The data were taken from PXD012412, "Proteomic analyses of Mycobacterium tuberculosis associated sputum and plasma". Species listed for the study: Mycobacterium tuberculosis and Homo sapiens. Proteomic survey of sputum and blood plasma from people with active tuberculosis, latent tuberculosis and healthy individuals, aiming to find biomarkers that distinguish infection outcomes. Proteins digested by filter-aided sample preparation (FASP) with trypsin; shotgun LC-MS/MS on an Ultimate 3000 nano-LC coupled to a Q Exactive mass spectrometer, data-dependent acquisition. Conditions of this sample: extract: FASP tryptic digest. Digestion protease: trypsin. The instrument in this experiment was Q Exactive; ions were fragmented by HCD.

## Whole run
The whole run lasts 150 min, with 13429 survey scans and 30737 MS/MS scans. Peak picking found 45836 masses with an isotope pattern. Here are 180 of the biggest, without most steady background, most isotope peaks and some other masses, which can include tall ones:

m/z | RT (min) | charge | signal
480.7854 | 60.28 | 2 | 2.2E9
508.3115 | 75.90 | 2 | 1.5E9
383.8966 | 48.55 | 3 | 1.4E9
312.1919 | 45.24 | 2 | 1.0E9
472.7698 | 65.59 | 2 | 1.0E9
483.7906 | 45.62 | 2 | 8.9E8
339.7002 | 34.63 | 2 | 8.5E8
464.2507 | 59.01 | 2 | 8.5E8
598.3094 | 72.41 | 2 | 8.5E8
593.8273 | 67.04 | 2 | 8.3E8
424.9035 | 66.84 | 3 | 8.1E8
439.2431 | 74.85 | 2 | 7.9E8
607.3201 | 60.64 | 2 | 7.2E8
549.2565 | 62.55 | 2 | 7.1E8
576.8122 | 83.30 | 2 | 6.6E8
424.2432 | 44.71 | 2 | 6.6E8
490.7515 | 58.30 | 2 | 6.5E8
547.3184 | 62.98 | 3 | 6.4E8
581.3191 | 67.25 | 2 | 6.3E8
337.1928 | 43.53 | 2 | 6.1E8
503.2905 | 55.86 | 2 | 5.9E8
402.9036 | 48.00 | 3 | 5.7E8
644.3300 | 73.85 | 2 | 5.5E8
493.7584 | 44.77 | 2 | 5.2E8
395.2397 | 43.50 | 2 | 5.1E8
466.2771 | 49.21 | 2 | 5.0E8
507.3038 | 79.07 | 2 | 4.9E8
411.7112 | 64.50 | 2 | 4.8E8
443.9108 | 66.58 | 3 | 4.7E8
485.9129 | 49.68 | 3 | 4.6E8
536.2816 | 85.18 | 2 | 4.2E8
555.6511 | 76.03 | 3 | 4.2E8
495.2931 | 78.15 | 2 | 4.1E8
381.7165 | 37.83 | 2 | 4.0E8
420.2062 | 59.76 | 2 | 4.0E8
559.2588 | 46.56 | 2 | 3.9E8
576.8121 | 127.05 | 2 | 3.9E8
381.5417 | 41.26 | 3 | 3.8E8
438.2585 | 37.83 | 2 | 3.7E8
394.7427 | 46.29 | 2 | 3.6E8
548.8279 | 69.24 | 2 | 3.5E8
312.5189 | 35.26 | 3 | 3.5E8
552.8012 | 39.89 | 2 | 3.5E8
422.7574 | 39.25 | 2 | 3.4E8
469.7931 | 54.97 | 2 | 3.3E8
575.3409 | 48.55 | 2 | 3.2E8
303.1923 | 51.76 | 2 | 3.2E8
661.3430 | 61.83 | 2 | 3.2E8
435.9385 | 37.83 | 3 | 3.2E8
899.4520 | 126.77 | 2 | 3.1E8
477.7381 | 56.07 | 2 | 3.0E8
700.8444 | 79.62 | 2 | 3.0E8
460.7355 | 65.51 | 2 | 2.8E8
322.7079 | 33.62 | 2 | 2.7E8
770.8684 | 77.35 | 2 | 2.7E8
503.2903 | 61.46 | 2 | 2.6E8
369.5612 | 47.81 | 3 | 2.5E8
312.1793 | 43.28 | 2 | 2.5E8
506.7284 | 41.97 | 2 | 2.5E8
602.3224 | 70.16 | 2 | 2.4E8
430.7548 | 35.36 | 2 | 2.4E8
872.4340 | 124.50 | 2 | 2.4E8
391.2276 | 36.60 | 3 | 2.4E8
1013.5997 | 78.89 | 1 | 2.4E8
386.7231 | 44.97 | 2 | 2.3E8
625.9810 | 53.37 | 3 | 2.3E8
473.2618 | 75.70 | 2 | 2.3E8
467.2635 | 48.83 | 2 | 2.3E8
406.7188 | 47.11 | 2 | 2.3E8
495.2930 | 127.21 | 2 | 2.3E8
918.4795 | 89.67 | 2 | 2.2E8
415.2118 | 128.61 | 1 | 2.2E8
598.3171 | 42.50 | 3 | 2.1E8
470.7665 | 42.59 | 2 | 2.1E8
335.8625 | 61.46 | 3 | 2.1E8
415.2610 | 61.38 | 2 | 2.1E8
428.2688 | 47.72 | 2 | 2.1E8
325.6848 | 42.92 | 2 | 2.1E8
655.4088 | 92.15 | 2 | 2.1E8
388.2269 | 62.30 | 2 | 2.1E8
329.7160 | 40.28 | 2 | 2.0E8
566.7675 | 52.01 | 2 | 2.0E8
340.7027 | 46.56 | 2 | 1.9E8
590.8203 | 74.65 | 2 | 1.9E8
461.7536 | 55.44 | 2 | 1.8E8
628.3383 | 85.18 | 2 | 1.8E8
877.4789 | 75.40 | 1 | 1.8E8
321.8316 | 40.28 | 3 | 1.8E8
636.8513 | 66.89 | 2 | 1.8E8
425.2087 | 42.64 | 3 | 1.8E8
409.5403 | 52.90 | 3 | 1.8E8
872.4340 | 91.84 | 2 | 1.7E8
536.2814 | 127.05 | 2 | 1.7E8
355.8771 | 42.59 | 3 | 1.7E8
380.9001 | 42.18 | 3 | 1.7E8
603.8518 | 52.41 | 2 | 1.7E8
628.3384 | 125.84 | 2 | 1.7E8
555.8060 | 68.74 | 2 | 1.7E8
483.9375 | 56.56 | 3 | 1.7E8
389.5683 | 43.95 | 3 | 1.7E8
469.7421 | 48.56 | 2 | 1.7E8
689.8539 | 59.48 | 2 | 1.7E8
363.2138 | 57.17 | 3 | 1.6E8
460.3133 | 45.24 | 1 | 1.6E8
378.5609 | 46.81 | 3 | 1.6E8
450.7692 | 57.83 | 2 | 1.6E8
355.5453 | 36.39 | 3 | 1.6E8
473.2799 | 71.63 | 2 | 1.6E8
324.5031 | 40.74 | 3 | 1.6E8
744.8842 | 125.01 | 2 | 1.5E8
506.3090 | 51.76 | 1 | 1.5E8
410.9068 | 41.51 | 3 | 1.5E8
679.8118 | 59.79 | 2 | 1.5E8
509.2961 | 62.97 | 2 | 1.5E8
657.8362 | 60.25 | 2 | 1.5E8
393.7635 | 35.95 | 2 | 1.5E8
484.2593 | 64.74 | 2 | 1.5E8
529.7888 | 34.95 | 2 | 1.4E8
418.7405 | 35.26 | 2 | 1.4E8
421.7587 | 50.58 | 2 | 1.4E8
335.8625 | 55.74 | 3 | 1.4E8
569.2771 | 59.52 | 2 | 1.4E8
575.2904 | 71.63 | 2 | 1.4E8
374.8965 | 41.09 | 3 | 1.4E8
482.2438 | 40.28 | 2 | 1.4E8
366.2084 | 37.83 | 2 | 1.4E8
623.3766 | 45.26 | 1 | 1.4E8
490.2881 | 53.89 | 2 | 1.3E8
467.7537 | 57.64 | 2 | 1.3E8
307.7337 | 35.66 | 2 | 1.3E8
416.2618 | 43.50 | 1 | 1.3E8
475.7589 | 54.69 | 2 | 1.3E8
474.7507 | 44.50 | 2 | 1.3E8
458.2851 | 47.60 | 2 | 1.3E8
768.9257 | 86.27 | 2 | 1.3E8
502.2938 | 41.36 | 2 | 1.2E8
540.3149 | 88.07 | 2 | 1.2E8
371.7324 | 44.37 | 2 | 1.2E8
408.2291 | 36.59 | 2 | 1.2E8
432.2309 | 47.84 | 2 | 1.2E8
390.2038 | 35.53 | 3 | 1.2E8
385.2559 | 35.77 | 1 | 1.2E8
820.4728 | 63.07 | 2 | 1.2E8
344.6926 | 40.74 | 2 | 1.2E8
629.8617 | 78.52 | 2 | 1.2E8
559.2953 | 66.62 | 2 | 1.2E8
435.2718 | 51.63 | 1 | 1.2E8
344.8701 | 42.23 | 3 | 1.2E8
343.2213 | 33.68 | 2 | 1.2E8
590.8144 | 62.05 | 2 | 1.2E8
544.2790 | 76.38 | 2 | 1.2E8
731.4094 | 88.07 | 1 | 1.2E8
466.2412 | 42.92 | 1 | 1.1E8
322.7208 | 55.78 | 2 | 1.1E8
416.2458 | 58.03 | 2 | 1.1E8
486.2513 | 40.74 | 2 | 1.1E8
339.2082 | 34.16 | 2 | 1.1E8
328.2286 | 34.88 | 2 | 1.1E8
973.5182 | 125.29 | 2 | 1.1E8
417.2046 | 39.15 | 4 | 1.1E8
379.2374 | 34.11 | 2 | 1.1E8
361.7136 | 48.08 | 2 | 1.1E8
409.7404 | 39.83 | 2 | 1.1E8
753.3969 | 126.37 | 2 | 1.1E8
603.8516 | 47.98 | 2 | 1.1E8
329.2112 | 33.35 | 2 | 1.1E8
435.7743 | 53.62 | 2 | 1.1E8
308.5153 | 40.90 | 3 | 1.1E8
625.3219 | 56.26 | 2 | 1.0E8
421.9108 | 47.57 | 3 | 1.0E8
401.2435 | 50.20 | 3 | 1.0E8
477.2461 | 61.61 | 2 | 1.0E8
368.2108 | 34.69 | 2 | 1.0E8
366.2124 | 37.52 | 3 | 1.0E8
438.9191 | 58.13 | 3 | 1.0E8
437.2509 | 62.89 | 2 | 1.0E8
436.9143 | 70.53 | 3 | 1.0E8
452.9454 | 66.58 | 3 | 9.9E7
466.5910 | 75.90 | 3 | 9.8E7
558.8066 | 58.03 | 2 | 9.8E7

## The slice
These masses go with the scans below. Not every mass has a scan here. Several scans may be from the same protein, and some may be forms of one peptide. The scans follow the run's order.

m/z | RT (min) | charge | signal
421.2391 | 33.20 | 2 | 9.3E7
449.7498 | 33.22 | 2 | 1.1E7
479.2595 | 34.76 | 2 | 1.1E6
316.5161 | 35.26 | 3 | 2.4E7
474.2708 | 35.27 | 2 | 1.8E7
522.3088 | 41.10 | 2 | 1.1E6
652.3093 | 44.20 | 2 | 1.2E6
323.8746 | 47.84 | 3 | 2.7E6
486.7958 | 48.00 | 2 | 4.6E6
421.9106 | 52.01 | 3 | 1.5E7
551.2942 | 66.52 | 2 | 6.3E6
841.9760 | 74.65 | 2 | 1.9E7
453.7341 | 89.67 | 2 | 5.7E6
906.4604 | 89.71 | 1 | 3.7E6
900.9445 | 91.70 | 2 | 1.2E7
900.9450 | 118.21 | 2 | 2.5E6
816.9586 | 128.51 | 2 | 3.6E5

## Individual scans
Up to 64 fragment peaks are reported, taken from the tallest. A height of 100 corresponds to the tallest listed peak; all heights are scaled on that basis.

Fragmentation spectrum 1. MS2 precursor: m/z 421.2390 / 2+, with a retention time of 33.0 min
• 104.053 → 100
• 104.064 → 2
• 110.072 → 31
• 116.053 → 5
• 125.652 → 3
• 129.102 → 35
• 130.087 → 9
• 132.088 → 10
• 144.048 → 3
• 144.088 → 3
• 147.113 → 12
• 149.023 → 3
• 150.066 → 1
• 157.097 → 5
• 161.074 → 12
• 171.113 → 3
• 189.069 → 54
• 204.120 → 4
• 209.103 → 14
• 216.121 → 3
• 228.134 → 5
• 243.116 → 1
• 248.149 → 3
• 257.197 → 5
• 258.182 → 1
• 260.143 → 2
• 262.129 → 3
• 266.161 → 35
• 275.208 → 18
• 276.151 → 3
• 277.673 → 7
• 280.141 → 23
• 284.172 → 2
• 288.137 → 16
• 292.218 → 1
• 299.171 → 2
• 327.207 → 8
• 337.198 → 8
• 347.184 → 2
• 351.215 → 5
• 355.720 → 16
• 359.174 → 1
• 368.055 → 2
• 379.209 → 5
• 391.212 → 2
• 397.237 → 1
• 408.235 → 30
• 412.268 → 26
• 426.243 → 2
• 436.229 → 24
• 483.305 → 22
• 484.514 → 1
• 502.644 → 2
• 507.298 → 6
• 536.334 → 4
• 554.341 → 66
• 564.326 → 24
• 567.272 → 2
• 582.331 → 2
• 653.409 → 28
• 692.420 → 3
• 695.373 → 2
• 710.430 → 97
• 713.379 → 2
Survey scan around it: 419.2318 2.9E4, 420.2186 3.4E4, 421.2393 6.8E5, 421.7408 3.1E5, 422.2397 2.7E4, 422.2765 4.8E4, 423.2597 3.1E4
Peak assignments: 147.113 y1 +K; 275.208 y2 +K; 412.268 y3 +H; 483.305 y4 +A; 554.341 y5 +A; 277.673 y5++; 653.409 y6 +V; 327.207 y6++; 710.430 y7 +G; 355.720 y7++; 189.069 b2 +MG; 288.137 b3 +V; 359.174 b4 +A; 567.272 b6 +AH; 695.373 b7 +K; 129.102 y1-H2O; 130.087 y1-NH3; 257.197 y2-H2O; 258.182 y2-NH3; 161.074 a2; 260.143 a3; 157.097 internal-GV; 171.113 internal-VA; 209.103 internal-AH; 228.134 internal-GVA; 266.161 internal-HK; 280.141 internal-AAH; 299.171 internal-GVAA; 337.198 internal-AHK; 379.209 internal-VAAH; 408.235 internal-AAHK; 104.053 M immonium; 110.072 H immonium
Ranking: {"MGVAAHKK": 0.99}

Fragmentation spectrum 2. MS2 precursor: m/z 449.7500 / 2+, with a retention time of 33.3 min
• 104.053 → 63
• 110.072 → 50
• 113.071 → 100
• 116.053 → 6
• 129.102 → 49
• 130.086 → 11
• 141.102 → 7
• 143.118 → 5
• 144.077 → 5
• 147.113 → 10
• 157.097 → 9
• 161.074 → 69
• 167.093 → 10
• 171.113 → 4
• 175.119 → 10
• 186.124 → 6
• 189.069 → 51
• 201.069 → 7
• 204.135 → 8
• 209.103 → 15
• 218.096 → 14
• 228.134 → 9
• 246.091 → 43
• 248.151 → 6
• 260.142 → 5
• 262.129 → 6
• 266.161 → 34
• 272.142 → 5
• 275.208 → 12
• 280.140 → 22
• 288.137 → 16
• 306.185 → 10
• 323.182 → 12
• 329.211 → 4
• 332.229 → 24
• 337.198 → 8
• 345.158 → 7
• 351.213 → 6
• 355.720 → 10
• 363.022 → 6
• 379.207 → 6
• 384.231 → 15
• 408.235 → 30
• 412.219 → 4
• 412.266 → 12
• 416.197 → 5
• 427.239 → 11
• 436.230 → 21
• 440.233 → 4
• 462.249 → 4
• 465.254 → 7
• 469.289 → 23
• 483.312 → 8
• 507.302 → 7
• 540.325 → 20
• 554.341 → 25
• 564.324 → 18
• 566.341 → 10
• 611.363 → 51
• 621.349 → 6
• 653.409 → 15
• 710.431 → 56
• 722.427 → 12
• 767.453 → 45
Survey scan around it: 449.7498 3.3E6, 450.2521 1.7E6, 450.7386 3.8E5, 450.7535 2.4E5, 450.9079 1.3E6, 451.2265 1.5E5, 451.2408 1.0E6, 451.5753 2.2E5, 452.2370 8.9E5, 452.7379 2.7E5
Peak assignments: 147.113 y1 +K; 275.208 y2 +K; 469.289 y3 +H[Carbamidomethyl]; 540.325 y4 +A; 611.363 y5 +A; 306.185 y5++; 710.431 y6 +V; 355.720 y6++; 767.453 y7 +G; 384.231 y7++; 189.069 b2 +MG; 288.137 b3 +V; 129.102 y1-H2O; 130.086 y1-NH3; 161.074 a2; 260.142 a3; 143.118 internal-VA-CO; 157.097 internal-GV; 171.113 internal-VA; 228.134 internal-GVA; 323.182 internal-H[Carbamidomethyl]K; 436.230 internal-VAAH[Carbamidomethyl]; 465.254 internal-AAH[Carbamidomethyl]K; 104.053 M immonium; 110.072 H immonium
Ranking: {"MGVAAH[Carbamidomethyl]KK": 0.40, "MGVAAHK[Carbamidomethyl]K": 0.30}
Positional isomers that this scan does not fully resolve.

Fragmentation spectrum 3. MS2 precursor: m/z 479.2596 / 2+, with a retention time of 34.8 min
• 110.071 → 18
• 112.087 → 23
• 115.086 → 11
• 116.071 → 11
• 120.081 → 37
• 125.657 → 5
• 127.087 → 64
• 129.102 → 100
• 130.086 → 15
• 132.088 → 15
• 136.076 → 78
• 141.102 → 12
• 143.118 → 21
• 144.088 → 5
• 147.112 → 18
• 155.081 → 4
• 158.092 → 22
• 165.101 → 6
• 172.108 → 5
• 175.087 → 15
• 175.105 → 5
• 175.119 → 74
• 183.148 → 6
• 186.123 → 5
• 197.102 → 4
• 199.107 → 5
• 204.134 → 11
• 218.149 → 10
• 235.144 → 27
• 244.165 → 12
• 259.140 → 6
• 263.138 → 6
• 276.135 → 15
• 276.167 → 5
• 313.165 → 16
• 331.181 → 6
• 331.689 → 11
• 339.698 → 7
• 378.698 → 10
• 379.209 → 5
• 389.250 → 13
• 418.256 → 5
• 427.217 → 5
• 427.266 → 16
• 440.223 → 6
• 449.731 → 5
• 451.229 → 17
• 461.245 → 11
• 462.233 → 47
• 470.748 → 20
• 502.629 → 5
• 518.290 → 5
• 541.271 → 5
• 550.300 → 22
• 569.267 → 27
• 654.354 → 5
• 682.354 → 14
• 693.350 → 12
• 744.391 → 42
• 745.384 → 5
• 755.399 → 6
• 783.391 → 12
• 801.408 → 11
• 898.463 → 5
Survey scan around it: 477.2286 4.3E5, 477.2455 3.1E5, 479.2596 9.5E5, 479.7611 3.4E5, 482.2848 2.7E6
Peak assignments: 175.119 y1 +R; 276.167 y2 +T; 389.250 y3 +I; 518.290 y4 +E; 744.391 y6 +PE; 440.223 b3 +[Carbamidomethyl]-RPE; 569.267 b4 +E; 682.354 b5 +I; 783.391 b6 +T; 158.092 y1-NH3; 259.140 y2-NH3; 276.135 b4-H2O++; 541.271 a4; 654.354 a5; 755.399 a6; 470.748 parent-NH3++; 112.087 R-NH3 immonium
Ranking: {"[Carbamidomethyl]-RPEEITR": 0.65}

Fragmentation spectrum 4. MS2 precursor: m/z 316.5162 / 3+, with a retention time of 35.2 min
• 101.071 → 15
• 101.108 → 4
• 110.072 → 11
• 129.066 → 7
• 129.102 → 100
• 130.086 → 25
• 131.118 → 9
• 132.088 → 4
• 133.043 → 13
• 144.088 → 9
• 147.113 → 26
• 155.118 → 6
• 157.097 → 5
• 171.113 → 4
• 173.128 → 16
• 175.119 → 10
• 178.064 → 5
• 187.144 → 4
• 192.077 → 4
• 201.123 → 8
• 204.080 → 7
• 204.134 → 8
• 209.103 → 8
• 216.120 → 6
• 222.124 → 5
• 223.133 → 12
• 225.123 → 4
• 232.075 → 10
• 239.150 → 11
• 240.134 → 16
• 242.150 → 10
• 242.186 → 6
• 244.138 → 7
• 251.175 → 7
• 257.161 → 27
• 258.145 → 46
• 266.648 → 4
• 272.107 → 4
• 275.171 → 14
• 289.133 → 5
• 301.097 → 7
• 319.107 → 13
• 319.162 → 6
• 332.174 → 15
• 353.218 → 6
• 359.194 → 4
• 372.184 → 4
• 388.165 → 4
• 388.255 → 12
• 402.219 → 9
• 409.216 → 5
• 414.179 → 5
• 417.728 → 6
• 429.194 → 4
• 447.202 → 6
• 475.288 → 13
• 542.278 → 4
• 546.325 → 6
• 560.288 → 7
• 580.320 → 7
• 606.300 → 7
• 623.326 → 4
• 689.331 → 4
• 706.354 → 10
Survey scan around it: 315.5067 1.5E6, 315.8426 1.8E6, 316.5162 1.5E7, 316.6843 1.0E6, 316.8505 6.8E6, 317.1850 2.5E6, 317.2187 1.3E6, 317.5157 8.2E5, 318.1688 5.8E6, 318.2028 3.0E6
Peak assignments: 147.113 y1 +K; 275.171 y2 +Q; 388.255 y3 +L; 475.288 y4 +S; 546.325 y5 +A; 706.354 y6 +C[Carbamidomethyl]; 417.728 y7++ +K; 242.186 b2 +LK; 402.219 b3 +C[Carbamidomethyl]; 560.288 b5 +AS; 129.102 y1-H2O; 130.086 y1-NH3; 257.161 y2-H2O; 258.145 y2-NH3; 689.331 y6-NH3; 409.216 y7-NH3++; 542.278 b5-H2O; 301.097 internal-C[Carbamidomethyl]AS-H2O; 319.107 internal-C[Carbamidomethyl]AS; 447.202 internal-KC[Carbamidomethyl]AS; 101.071 Q immonium; 101.108 K immonium; 133.043 C(cam) immonium
Ranking: {"LKC[Carbamidomethyl]ASLQK": 0.99}

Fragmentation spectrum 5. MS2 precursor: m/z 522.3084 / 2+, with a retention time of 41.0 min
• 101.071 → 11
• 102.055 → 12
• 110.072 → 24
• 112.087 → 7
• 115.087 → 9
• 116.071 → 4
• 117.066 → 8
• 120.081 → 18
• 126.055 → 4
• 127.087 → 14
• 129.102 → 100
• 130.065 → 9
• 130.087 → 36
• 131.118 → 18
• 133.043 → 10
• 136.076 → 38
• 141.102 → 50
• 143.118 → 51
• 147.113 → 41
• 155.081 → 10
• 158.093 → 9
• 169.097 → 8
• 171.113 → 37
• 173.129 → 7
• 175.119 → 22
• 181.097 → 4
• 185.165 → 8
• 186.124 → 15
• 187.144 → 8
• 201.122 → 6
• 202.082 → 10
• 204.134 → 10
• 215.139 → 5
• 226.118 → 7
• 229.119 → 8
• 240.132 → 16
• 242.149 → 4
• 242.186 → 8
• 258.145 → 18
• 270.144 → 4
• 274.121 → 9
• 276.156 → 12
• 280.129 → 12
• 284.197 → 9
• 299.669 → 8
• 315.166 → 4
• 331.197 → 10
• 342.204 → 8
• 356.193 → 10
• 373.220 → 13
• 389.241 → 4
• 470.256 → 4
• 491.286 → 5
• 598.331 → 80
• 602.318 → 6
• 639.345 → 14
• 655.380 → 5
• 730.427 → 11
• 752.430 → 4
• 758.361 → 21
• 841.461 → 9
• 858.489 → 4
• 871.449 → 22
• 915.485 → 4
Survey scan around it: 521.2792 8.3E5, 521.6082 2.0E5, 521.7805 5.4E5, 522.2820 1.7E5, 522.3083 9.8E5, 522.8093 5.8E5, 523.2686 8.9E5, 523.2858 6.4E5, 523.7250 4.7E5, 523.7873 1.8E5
Peak assignments: 147.113 y1 +K; 276.156 y2 +E; 389.241 y3 +I; 730.427 y6 +LVE; 858.489 y7 +Q; 655.380 b5; 129.102 y1-H2O; 130.087 y1-NH3; 258.145 y2-H2O; 841.461 y7-NH3; 101.071 Q immonium; 102.055 E immonium
Ranking: {"K[Carbamidomethyl]QLVEIEK": 0.55, "[Carbamidomethyl]-KQLVEIEK": 0.35}
Positional isomers that this scan does not fully resolve.

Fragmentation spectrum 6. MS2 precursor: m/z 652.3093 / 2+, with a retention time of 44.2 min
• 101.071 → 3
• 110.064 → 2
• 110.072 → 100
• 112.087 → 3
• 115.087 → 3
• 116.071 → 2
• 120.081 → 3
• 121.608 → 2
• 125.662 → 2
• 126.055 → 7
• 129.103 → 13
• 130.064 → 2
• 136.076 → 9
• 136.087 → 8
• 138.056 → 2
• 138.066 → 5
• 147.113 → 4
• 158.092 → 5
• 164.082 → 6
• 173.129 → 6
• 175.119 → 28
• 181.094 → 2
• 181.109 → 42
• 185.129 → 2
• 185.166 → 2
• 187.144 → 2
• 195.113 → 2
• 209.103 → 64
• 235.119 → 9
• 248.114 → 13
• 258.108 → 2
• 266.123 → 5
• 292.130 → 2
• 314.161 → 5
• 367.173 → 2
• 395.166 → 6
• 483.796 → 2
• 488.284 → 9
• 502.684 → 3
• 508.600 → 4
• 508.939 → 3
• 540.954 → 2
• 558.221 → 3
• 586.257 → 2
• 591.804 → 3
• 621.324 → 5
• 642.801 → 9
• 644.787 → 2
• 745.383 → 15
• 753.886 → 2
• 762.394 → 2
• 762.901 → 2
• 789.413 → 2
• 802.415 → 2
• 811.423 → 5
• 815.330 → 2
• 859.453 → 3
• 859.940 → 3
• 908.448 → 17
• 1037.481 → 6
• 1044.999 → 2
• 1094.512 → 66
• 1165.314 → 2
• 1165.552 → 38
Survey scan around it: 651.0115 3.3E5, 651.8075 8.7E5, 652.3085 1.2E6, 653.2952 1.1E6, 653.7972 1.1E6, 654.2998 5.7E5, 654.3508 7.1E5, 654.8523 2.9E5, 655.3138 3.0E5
Peak assignments: no assignments
Ranking: none found

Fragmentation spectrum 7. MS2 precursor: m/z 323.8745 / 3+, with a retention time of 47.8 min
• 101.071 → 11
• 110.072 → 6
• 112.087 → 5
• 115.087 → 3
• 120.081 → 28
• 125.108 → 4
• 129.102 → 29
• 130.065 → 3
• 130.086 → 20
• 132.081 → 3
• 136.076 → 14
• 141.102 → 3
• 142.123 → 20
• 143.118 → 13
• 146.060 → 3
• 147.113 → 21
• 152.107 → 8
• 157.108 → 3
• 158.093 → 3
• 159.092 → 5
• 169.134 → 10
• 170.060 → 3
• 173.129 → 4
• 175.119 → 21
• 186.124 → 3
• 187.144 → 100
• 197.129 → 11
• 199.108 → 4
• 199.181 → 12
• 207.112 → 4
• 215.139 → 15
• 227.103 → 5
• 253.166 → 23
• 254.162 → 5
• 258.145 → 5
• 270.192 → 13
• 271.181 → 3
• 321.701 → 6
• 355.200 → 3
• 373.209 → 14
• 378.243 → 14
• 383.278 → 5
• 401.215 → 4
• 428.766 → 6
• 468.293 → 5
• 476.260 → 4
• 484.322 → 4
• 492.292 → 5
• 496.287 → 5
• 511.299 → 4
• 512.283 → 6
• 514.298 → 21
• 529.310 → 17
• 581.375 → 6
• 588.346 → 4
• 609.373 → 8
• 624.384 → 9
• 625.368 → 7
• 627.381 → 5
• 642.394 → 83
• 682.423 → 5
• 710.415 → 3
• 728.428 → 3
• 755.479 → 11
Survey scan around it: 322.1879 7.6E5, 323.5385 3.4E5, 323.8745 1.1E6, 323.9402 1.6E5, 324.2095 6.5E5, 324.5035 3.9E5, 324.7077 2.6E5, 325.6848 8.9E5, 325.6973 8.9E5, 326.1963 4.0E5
Peak assignments: 147.113 y1 +K; 373.209 y3 +PE; 529.310 y4 +R; 642.394 y5 +L; 321.701 y5++; 755.479 y6 +L; 378.243 y6++; 428.766 y7++ +T; 215.139 b2 +LT; 129.102 y1-H2O; 130.086 y1-NH3; 258.145 y2-H2O; 355.200 y3-H2O; 511.299 y4-H2O; 512.283 y4-NH3; 624.384 y5-H2O; 625.368 y5-NH3; 197.129 b2-H2O; 187.144 a2; 199.108 internal-PE-CO; 227.103 internal-PE; 254.162 internal-RP; 270.192 internal-LR; 383.278 internal-LLR; 484.322 internal-TLLR; 496.287 internal-LRPE; 112.087 R-NH3 immonium
Ranking: {"LTLLRPEK": 0.99}

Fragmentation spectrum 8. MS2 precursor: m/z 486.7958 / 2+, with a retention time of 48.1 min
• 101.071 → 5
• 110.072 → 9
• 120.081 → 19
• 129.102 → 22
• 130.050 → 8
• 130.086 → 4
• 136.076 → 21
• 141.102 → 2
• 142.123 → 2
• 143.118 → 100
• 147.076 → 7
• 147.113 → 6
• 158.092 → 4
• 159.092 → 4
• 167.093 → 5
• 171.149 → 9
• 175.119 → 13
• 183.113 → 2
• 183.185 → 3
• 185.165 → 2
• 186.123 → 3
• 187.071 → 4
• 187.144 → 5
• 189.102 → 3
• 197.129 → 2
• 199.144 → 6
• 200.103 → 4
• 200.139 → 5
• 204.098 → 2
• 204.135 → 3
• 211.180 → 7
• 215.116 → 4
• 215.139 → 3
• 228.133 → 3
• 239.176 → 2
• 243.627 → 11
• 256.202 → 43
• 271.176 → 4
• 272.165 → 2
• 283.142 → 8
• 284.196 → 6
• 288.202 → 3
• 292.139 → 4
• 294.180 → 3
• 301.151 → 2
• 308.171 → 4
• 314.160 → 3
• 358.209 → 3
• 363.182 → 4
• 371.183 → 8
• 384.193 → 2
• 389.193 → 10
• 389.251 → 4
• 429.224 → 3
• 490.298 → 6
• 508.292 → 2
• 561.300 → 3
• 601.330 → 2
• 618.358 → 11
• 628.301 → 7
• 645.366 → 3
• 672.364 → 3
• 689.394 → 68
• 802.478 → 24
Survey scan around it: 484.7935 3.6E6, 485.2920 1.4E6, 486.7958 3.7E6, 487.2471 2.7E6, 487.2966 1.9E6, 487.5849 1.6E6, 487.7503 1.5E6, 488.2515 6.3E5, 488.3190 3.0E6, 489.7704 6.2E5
Peak assignments: 175.119 y1 +R; 288.202 y2 +L; 389.251 y3 +T; 490.298 y4 +T; 618.358 y5 +Q; 689.394 y6 +A; 802.478 y7 +L; 284.196 b2 +[Carbamidomethyl]-LL; 158.092 y1-NH3; 271.176 y2-NH3; 601.330 y5-NH3; 672.364 y6-NH3; 143.118 a1; 256.202 a2; 187.144 internal-TL-CO; 197.129 internal-TL-H2O; 200.103 internal-AQ; 215.139 internal-TL; 283.142 internal-AQT-H2O; 301.151 internal-AQT; 101.071 Q immonium
Ranking: {"[Carbamidomethyl]-LLAQTTLR": 0.85}

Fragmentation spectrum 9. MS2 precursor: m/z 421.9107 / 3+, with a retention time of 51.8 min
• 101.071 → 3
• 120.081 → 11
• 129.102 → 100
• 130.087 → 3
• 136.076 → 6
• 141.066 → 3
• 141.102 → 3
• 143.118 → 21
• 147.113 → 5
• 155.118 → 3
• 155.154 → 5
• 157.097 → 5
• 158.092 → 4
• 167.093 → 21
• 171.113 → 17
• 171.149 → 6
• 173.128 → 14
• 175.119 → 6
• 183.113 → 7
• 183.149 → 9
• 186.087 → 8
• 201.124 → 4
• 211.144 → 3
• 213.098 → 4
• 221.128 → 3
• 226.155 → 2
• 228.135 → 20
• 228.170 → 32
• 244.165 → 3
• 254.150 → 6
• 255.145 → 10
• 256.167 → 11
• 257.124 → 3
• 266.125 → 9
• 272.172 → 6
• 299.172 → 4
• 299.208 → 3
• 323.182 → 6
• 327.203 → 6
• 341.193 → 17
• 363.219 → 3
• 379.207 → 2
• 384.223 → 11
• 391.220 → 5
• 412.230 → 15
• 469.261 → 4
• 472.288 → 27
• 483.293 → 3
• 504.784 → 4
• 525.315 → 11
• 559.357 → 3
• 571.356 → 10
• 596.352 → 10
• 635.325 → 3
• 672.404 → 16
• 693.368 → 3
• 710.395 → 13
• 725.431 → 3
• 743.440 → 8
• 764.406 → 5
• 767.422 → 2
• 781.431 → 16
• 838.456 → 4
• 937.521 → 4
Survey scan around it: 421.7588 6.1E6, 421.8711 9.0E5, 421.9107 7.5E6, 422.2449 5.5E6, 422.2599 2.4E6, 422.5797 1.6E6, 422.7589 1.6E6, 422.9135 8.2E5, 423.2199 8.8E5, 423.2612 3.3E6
Peak assignments: 175.119 y1 +R; 725.431 y7; 363.219 y7++; 469.261 y9++ +DP; 171.113 b1 +[Acetyl]-K; 158.092 y1-NH3; 143.118 a1
Ranking: {"[Acetyl]-KRDPPAPVSVR": 0.40, "K[Acetyl]RDPPAPVSVR": 0.10}
Positional isomers that this scan does not fully resolve.
Apparently also in the isolation window: VATVSLPR, charge 2, m/z 421.76; its peaks: 272.172 y2; 472.288 y4; 571.356 y5; 672.404 y6; 743.440 y7

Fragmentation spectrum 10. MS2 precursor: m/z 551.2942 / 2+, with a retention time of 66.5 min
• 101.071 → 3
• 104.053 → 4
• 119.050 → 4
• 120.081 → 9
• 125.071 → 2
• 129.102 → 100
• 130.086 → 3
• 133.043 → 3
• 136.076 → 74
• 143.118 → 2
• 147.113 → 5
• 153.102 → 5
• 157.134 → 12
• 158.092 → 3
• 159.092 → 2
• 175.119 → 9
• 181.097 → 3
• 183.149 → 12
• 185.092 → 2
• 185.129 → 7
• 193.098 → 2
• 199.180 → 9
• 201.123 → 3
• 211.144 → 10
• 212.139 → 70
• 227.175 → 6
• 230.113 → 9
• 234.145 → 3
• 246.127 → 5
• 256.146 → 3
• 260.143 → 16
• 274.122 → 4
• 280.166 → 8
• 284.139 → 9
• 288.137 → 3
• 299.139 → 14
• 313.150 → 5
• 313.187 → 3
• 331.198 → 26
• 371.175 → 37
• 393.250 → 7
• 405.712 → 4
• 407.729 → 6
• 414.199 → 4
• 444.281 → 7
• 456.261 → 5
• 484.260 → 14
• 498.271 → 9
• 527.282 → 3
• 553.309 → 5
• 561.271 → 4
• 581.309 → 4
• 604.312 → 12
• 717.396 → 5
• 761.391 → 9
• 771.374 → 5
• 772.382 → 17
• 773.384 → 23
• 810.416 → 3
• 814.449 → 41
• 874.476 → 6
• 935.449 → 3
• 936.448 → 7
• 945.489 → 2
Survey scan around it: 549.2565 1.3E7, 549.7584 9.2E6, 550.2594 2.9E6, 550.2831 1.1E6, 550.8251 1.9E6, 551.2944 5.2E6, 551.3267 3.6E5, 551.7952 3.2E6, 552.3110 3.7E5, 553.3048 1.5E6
Peak assignments: 147.113 y1 +K; 234.145 y2 +S; 331.198 y3 +P; 444.281 y4 +L; 604.312 y5 +C[Carbamidomethyl]; 717.396 y6 +I; 814.449 y7 +P; 407.729 y7++; 945.489 y8 +M; 288.137 b2 +[Carbamidomethyl]-VM; 498.271 b4 +PI; 130.086 y1-NH3; 313.187 y3-H2O; 129.102 a1; 260.143 a2; 371.175 internal-PIC[Carbamidomethyl]; 484.260 internal-PIC[Carbamidomethyl]L; 581.309 internal-PIC[Carbamidomethyl]LP; 104.053 M immonium; 133.043 C(cam) immonium
Ranking: {"[Carbamidomethyl]-VMPIC[Carbamidomethyl]LPSK": 0.90}

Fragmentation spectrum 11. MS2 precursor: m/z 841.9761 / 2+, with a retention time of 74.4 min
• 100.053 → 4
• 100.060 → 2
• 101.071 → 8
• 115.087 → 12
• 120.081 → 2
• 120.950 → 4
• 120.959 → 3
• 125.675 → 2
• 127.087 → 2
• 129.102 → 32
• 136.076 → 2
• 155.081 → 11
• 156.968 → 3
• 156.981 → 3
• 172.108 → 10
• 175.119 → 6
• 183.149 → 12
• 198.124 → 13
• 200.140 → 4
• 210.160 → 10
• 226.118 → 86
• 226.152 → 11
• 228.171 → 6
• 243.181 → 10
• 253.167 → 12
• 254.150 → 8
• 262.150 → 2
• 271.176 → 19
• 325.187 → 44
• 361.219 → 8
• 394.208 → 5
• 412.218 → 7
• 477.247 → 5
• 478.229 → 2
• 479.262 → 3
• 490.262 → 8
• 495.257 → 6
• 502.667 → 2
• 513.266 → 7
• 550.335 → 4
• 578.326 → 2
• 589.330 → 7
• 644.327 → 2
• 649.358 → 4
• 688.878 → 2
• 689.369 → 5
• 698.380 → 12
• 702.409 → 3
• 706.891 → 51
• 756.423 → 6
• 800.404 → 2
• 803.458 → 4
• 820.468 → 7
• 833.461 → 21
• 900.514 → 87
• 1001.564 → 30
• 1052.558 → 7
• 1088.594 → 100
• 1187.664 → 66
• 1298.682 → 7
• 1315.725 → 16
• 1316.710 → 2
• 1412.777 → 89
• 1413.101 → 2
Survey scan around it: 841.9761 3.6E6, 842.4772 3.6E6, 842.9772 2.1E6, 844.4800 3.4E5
Peak assignments: 175.119 y1 +R; 262.150 y2 +S; 361.219 y3 +V; 490.262 y4 +E; 589.330 y5 +V; 702.409 y6 +L; 803.458 y7 +T; 900.514 y8 +P; 1001.564 y9 +T; 1088.594 y10 +S; 1187.664 y11 +V; 1315.725 y12 +Q; 1412.777 y13 +P; 706.891 y13++; 756.423 y14++ +V; 172.108 b1 +[Carbamyl]-K; 271.176 b2 +V; 649.358 y12-H2O++; 698.380 y13-NH3++; 253.167 b2-H2O; 254.150 b2-NH3; 479.262 b4-NH3; 578.326 b5-NH3; 243.181 a2; 833.461 parent-NH3++; 198.124 internal-PQ-CO; 226.118 internal-PQ; 325.187 internal-VPQ; 412.218 internal-PQVS; 513.266 internal-PQVST; 101.071 Q immonium
Ranking: {"[Carbamyl]-KVPQVSTPTLVEVSR": 0.80, "K[Carbamyl]VPQVSTPTLVEVSR": 0.10}
Positional isomers that this scan does not fully resolve.

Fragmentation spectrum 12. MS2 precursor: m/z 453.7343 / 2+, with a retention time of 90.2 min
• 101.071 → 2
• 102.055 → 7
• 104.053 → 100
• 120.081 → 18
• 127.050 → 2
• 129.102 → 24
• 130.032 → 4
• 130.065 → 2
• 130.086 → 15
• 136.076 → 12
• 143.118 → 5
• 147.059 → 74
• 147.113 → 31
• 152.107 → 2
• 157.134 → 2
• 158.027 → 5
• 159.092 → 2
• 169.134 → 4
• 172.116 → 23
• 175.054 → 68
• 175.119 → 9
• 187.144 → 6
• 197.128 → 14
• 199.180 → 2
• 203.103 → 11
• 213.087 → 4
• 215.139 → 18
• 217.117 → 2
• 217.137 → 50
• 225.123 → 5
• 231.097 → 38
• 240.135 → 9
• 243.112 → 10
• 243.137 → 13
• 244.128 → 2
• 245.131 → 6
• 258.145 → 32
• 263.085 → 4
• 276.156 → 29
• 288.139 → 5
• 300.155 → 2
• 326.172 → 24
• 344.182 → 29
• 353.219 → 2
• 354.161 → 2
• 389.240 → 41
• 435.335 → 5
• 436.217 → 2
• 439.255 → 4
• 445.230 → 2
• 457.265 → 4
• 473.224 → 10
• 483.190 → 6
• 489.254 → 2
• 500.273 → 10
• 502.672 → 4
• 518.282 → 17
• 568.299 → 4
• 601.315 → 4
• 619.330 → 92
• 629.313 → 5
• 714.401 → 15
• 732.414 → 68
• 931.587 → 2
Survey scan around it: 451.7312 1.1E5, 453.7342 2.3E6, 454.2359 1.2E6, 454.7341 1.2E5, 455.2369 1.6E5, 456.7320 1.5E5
Peak assignments: 147.113 y1 +K; 276.156 y2 +E; 389.240 y3 +L; 518.282 y4 +E; 619.330 y5 +T; 732.414 y6 +L; 175.054 b1 +[Carbamyl]-M; 288.139 b2 +L; 129.102 y1-H2O; 130.086 y1-NH3; 258.145 y2-H2O; 500.273 y4-H2O; 601.315 y5-H2O; 714.401 y6-H2O; 147.059 a1; 187.144 internal-LT-CO; 197.128 internal-LT-H2O; 203.103 internal-TE-CO; 213.087 internal-TE-H2O; 215.139 internal-LT; 231.097 internal-TE; 326.172 internal-LTE-H2O; 344.182 internal-LTE; 457.265 internal-LTEL; 473.224 internal-TELE; 102.055 E immonium; 104.053 M immonium
Ranking: {"[Carbamyl]-MLTELEK": 0.90}

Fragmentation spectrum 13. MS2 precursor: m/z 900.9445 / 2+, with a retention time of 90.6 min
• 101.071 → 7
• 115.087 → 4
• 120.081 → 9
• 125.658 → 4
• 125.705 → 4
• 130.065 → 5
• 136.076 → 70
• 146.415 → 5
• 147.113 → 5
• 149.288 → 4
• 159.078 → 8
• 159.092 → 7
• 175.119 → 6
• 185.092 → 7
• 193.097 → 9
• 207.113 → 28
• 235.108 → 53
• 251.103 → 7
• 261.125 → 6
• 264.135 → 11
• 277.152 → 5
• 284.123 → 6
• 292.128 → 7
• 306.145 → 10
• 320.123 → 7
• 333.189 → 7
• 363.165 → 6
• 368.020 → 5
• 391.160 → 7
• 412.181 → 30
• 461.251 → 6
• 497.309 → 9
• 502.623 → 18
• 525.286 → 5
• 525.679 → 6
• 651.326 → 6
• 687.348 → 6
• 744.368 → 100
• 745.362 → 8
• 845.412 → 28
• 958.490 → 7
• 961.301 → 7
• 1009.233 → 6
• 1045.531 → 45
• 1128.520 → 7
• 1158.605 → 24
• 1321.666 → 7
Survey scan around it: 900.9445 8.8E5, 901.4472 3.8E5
Peak assignments: 147.113 y1 +K; 333.189 y2 +W; 461.251 y3 +Q; 744.368 y5 +PE[Carbamidomethyl]; 845.412 y6 +T; 958.490 y7 +L; 1045.531 y8 +S; 1158.605 y9 +L; 1321.666 y10 +Y; 235.108 b2 +YA; 306.145 b3 +A; 207.113 a2; 159.078 internal-AS; 251.103 internal-SY; 284.123 internal-PE[Carbamidomethyl]; 412.181 internal-PE[Carbamidomethyl]Q; 101.071 Q immonium; 136.076 Y immonium; 159.092 W immonium
Ranking: {"YAASSYLSLTPE[Carbamidomethyl]QWK": 0.75}

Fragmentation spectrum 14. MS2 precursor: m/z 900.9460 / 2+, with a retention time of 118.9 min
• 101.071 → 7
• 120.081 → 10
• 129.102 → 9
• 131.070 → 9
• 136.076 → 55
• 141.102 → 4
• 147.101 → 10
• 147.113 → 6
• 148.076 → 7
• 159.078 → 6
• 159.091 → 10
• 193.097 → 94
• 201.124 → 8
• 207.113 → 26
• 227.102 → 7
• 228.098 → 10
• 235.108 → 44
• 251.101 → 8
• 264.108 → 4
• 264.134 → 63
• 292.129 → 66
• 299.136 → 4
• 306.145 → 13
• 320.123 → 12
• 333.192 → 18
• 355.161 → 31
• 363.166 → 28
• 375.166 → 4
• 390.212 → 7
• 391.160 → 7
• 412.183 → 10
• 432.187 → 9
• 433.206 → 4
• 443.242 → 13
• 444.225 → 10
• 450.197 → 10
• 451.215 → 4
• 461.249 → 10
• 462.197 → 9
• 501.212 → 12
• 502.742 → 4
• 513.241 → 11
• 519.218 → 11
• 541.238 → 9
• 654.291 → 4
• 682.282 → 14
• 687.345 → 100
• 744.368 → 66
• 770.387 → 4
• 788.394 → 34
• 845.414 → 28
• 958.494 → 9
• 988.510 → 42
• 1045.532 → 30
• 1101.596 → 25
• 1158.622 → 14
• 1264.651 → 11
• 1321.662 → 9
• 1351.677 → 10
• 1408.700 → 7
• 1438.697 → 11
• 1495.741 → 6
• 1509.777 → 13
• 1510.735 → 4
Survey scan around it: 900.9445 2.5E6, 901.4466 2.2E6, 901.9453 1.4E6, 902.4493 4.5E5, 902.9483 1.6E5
Peak assignments: 147.113 y1 +K; 333.192 y2 +W; 461.249 y3 +Q; 687.345 y5 +PE; 788.394 y6 +T; 988.510 y8 +SL; 1101.596 y9 +L; 1264.651 y10 +Y; 1351.677 y11 +S; 292.129 b2 +[Carbamidomethyl]-YA; 363.166 b3 +A; 450.197 b4 +S; 129.102 y1-H2O; 443.242 y3-H2O; 444.225 y3-NH3; 770.387 y6-H2O; 432.187 b4-H2O; 519.218 b5-H2O; 682.282 b6-H2O; 193.097 a1; 264.134 a2; 159.078 internal-AS; 201.124 internal-LS; 227.102 internal-PE; 251.101 internal-SY; 355.161 internal-PEQ; 451.215 internal-SSYL; 541.238 internal-PEQW; 101.071 Q immonium; 136.076 Y immonium; 159.091 W immonium
Ranking: {"[Carbamidomethyl]-YAASSYLSLTPEQWK": 0.70}

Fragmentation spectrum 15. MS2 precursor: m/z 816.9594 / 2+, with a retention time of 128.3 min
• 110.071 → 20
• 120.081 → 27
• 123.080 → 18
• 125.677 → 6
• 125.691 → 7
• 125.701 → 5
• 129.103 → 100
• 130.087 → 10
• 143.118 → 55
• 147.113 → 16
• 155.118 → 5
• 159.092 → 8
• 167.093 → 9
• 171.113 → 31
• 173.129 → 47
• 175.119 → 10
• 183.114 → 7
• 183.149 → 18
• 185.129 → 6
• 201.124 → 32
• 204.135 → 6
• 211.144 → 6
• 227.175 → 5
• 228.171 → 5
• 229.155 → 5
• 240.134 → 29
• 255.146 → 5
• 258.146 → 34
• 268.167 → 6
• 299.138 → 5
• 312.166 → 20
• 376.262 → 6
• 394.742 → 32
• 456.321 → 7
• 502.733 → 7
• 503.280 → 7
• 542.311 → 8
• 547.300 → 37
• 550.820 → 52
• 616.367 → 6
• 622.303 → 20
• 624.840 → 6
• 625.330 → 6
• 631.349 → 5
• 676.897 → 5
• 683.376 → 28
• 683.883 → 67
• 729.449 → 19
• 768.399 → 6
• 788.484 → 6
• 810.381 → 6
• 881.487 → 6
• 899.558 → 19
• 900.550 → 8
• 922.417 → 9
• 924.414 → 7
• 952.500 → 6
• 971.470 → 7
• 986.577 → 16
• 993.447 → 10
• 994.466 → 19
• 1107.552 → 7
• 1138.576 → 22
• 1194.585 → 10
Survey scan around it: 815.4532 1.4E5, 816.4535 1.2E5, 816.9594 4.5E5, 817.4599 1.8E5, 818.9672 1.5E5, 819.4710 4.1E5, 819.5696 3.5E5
Peak assignments: no assignments
Ranking: no peptide assigned

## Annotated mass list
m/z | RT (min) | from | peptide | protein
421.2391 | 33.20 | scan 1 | MGVAAHKK | S100A8
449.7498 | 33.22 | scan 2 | MGVAAH[Carbamidomethyl]KK (only a guess) | S100A8, if the peptide is right
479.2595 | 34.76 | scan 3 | [Carbamidomethyl]-RPEEITR (uncertain) | MUC5AC, if the peptide is right
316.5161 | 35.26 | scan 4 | LKC[Carbamidomethyl]ASLQK | ALB
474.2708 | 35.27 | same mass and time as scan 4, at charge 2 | LKC[Carbamidomethyl]ASLQK | ALB
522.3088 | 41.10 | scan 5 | K[Carbamidomethyl]QLVEIEK (site uncertain) | HP (or a close relative)
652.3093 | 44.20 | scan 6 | unassigned | -
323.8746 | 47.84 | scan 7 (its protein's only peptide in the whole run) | LTLLRPEK | MUC16 (rests on one peptide)
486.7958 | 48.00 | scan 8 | [Carbamidomethyl]-LLAQTTLR | STOM (or a close relative)
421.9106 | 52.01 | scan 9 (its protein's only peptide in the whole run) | [Acetyl]-KRDPPAPVSVR (only a guess) | Uncharacterized protein (A0A916L8X5), if the peptide is right (rests on one peptide)
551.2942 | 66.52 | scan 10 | [Carbamidomethyl]-VMPIC[Carbamidomethyl]LPSK | HP (or a close relative)
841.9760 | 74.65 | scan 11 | [Carbamyl]-KVPQVSTPTLVEVSR (site uncertain) | ALB
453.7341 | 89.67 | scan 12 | [Carbamyl]-MLTELEK | S100A8
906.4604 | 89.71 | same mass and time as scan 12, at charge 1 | [Carbamyl]-MLTELEK | S100A8
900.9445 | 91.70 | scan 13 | YAASSYLSLTPE[Carbamidomethyl]QWK (uncertain) | Immunoglobulin lambda-1 light chain (P0DOX8) (or a close relative), if the peptide is right
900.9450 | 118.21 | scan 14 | [Carbamidomethyl]-YAASSYLSLTPEQWK (uncertain) | Immunoglobulin lambda-1 light chain (P0DOX8) (or a close relative), if the peptide is right
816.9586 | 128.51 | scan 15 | unassigned | -

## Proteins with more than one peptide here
- Scans 1 and 12: 2 peptides of Protein S100-A8 (S100A8, P05109). These scans cover residues 1-7 and 78-85 of its 93 residues. Scan 2 may belong here too.
- Scans 4 and 11: 2 peptides of Albumin (ALB, P02768). These scans cover residues 222-229 and 438-452 of its 609 residues.
- Scans 5 and 10: 2 peptides of Haptoglobin (HP, P00738). These scans cover residues 228-235 and 262-270 of its 406 residues. Each could also come from a close relative.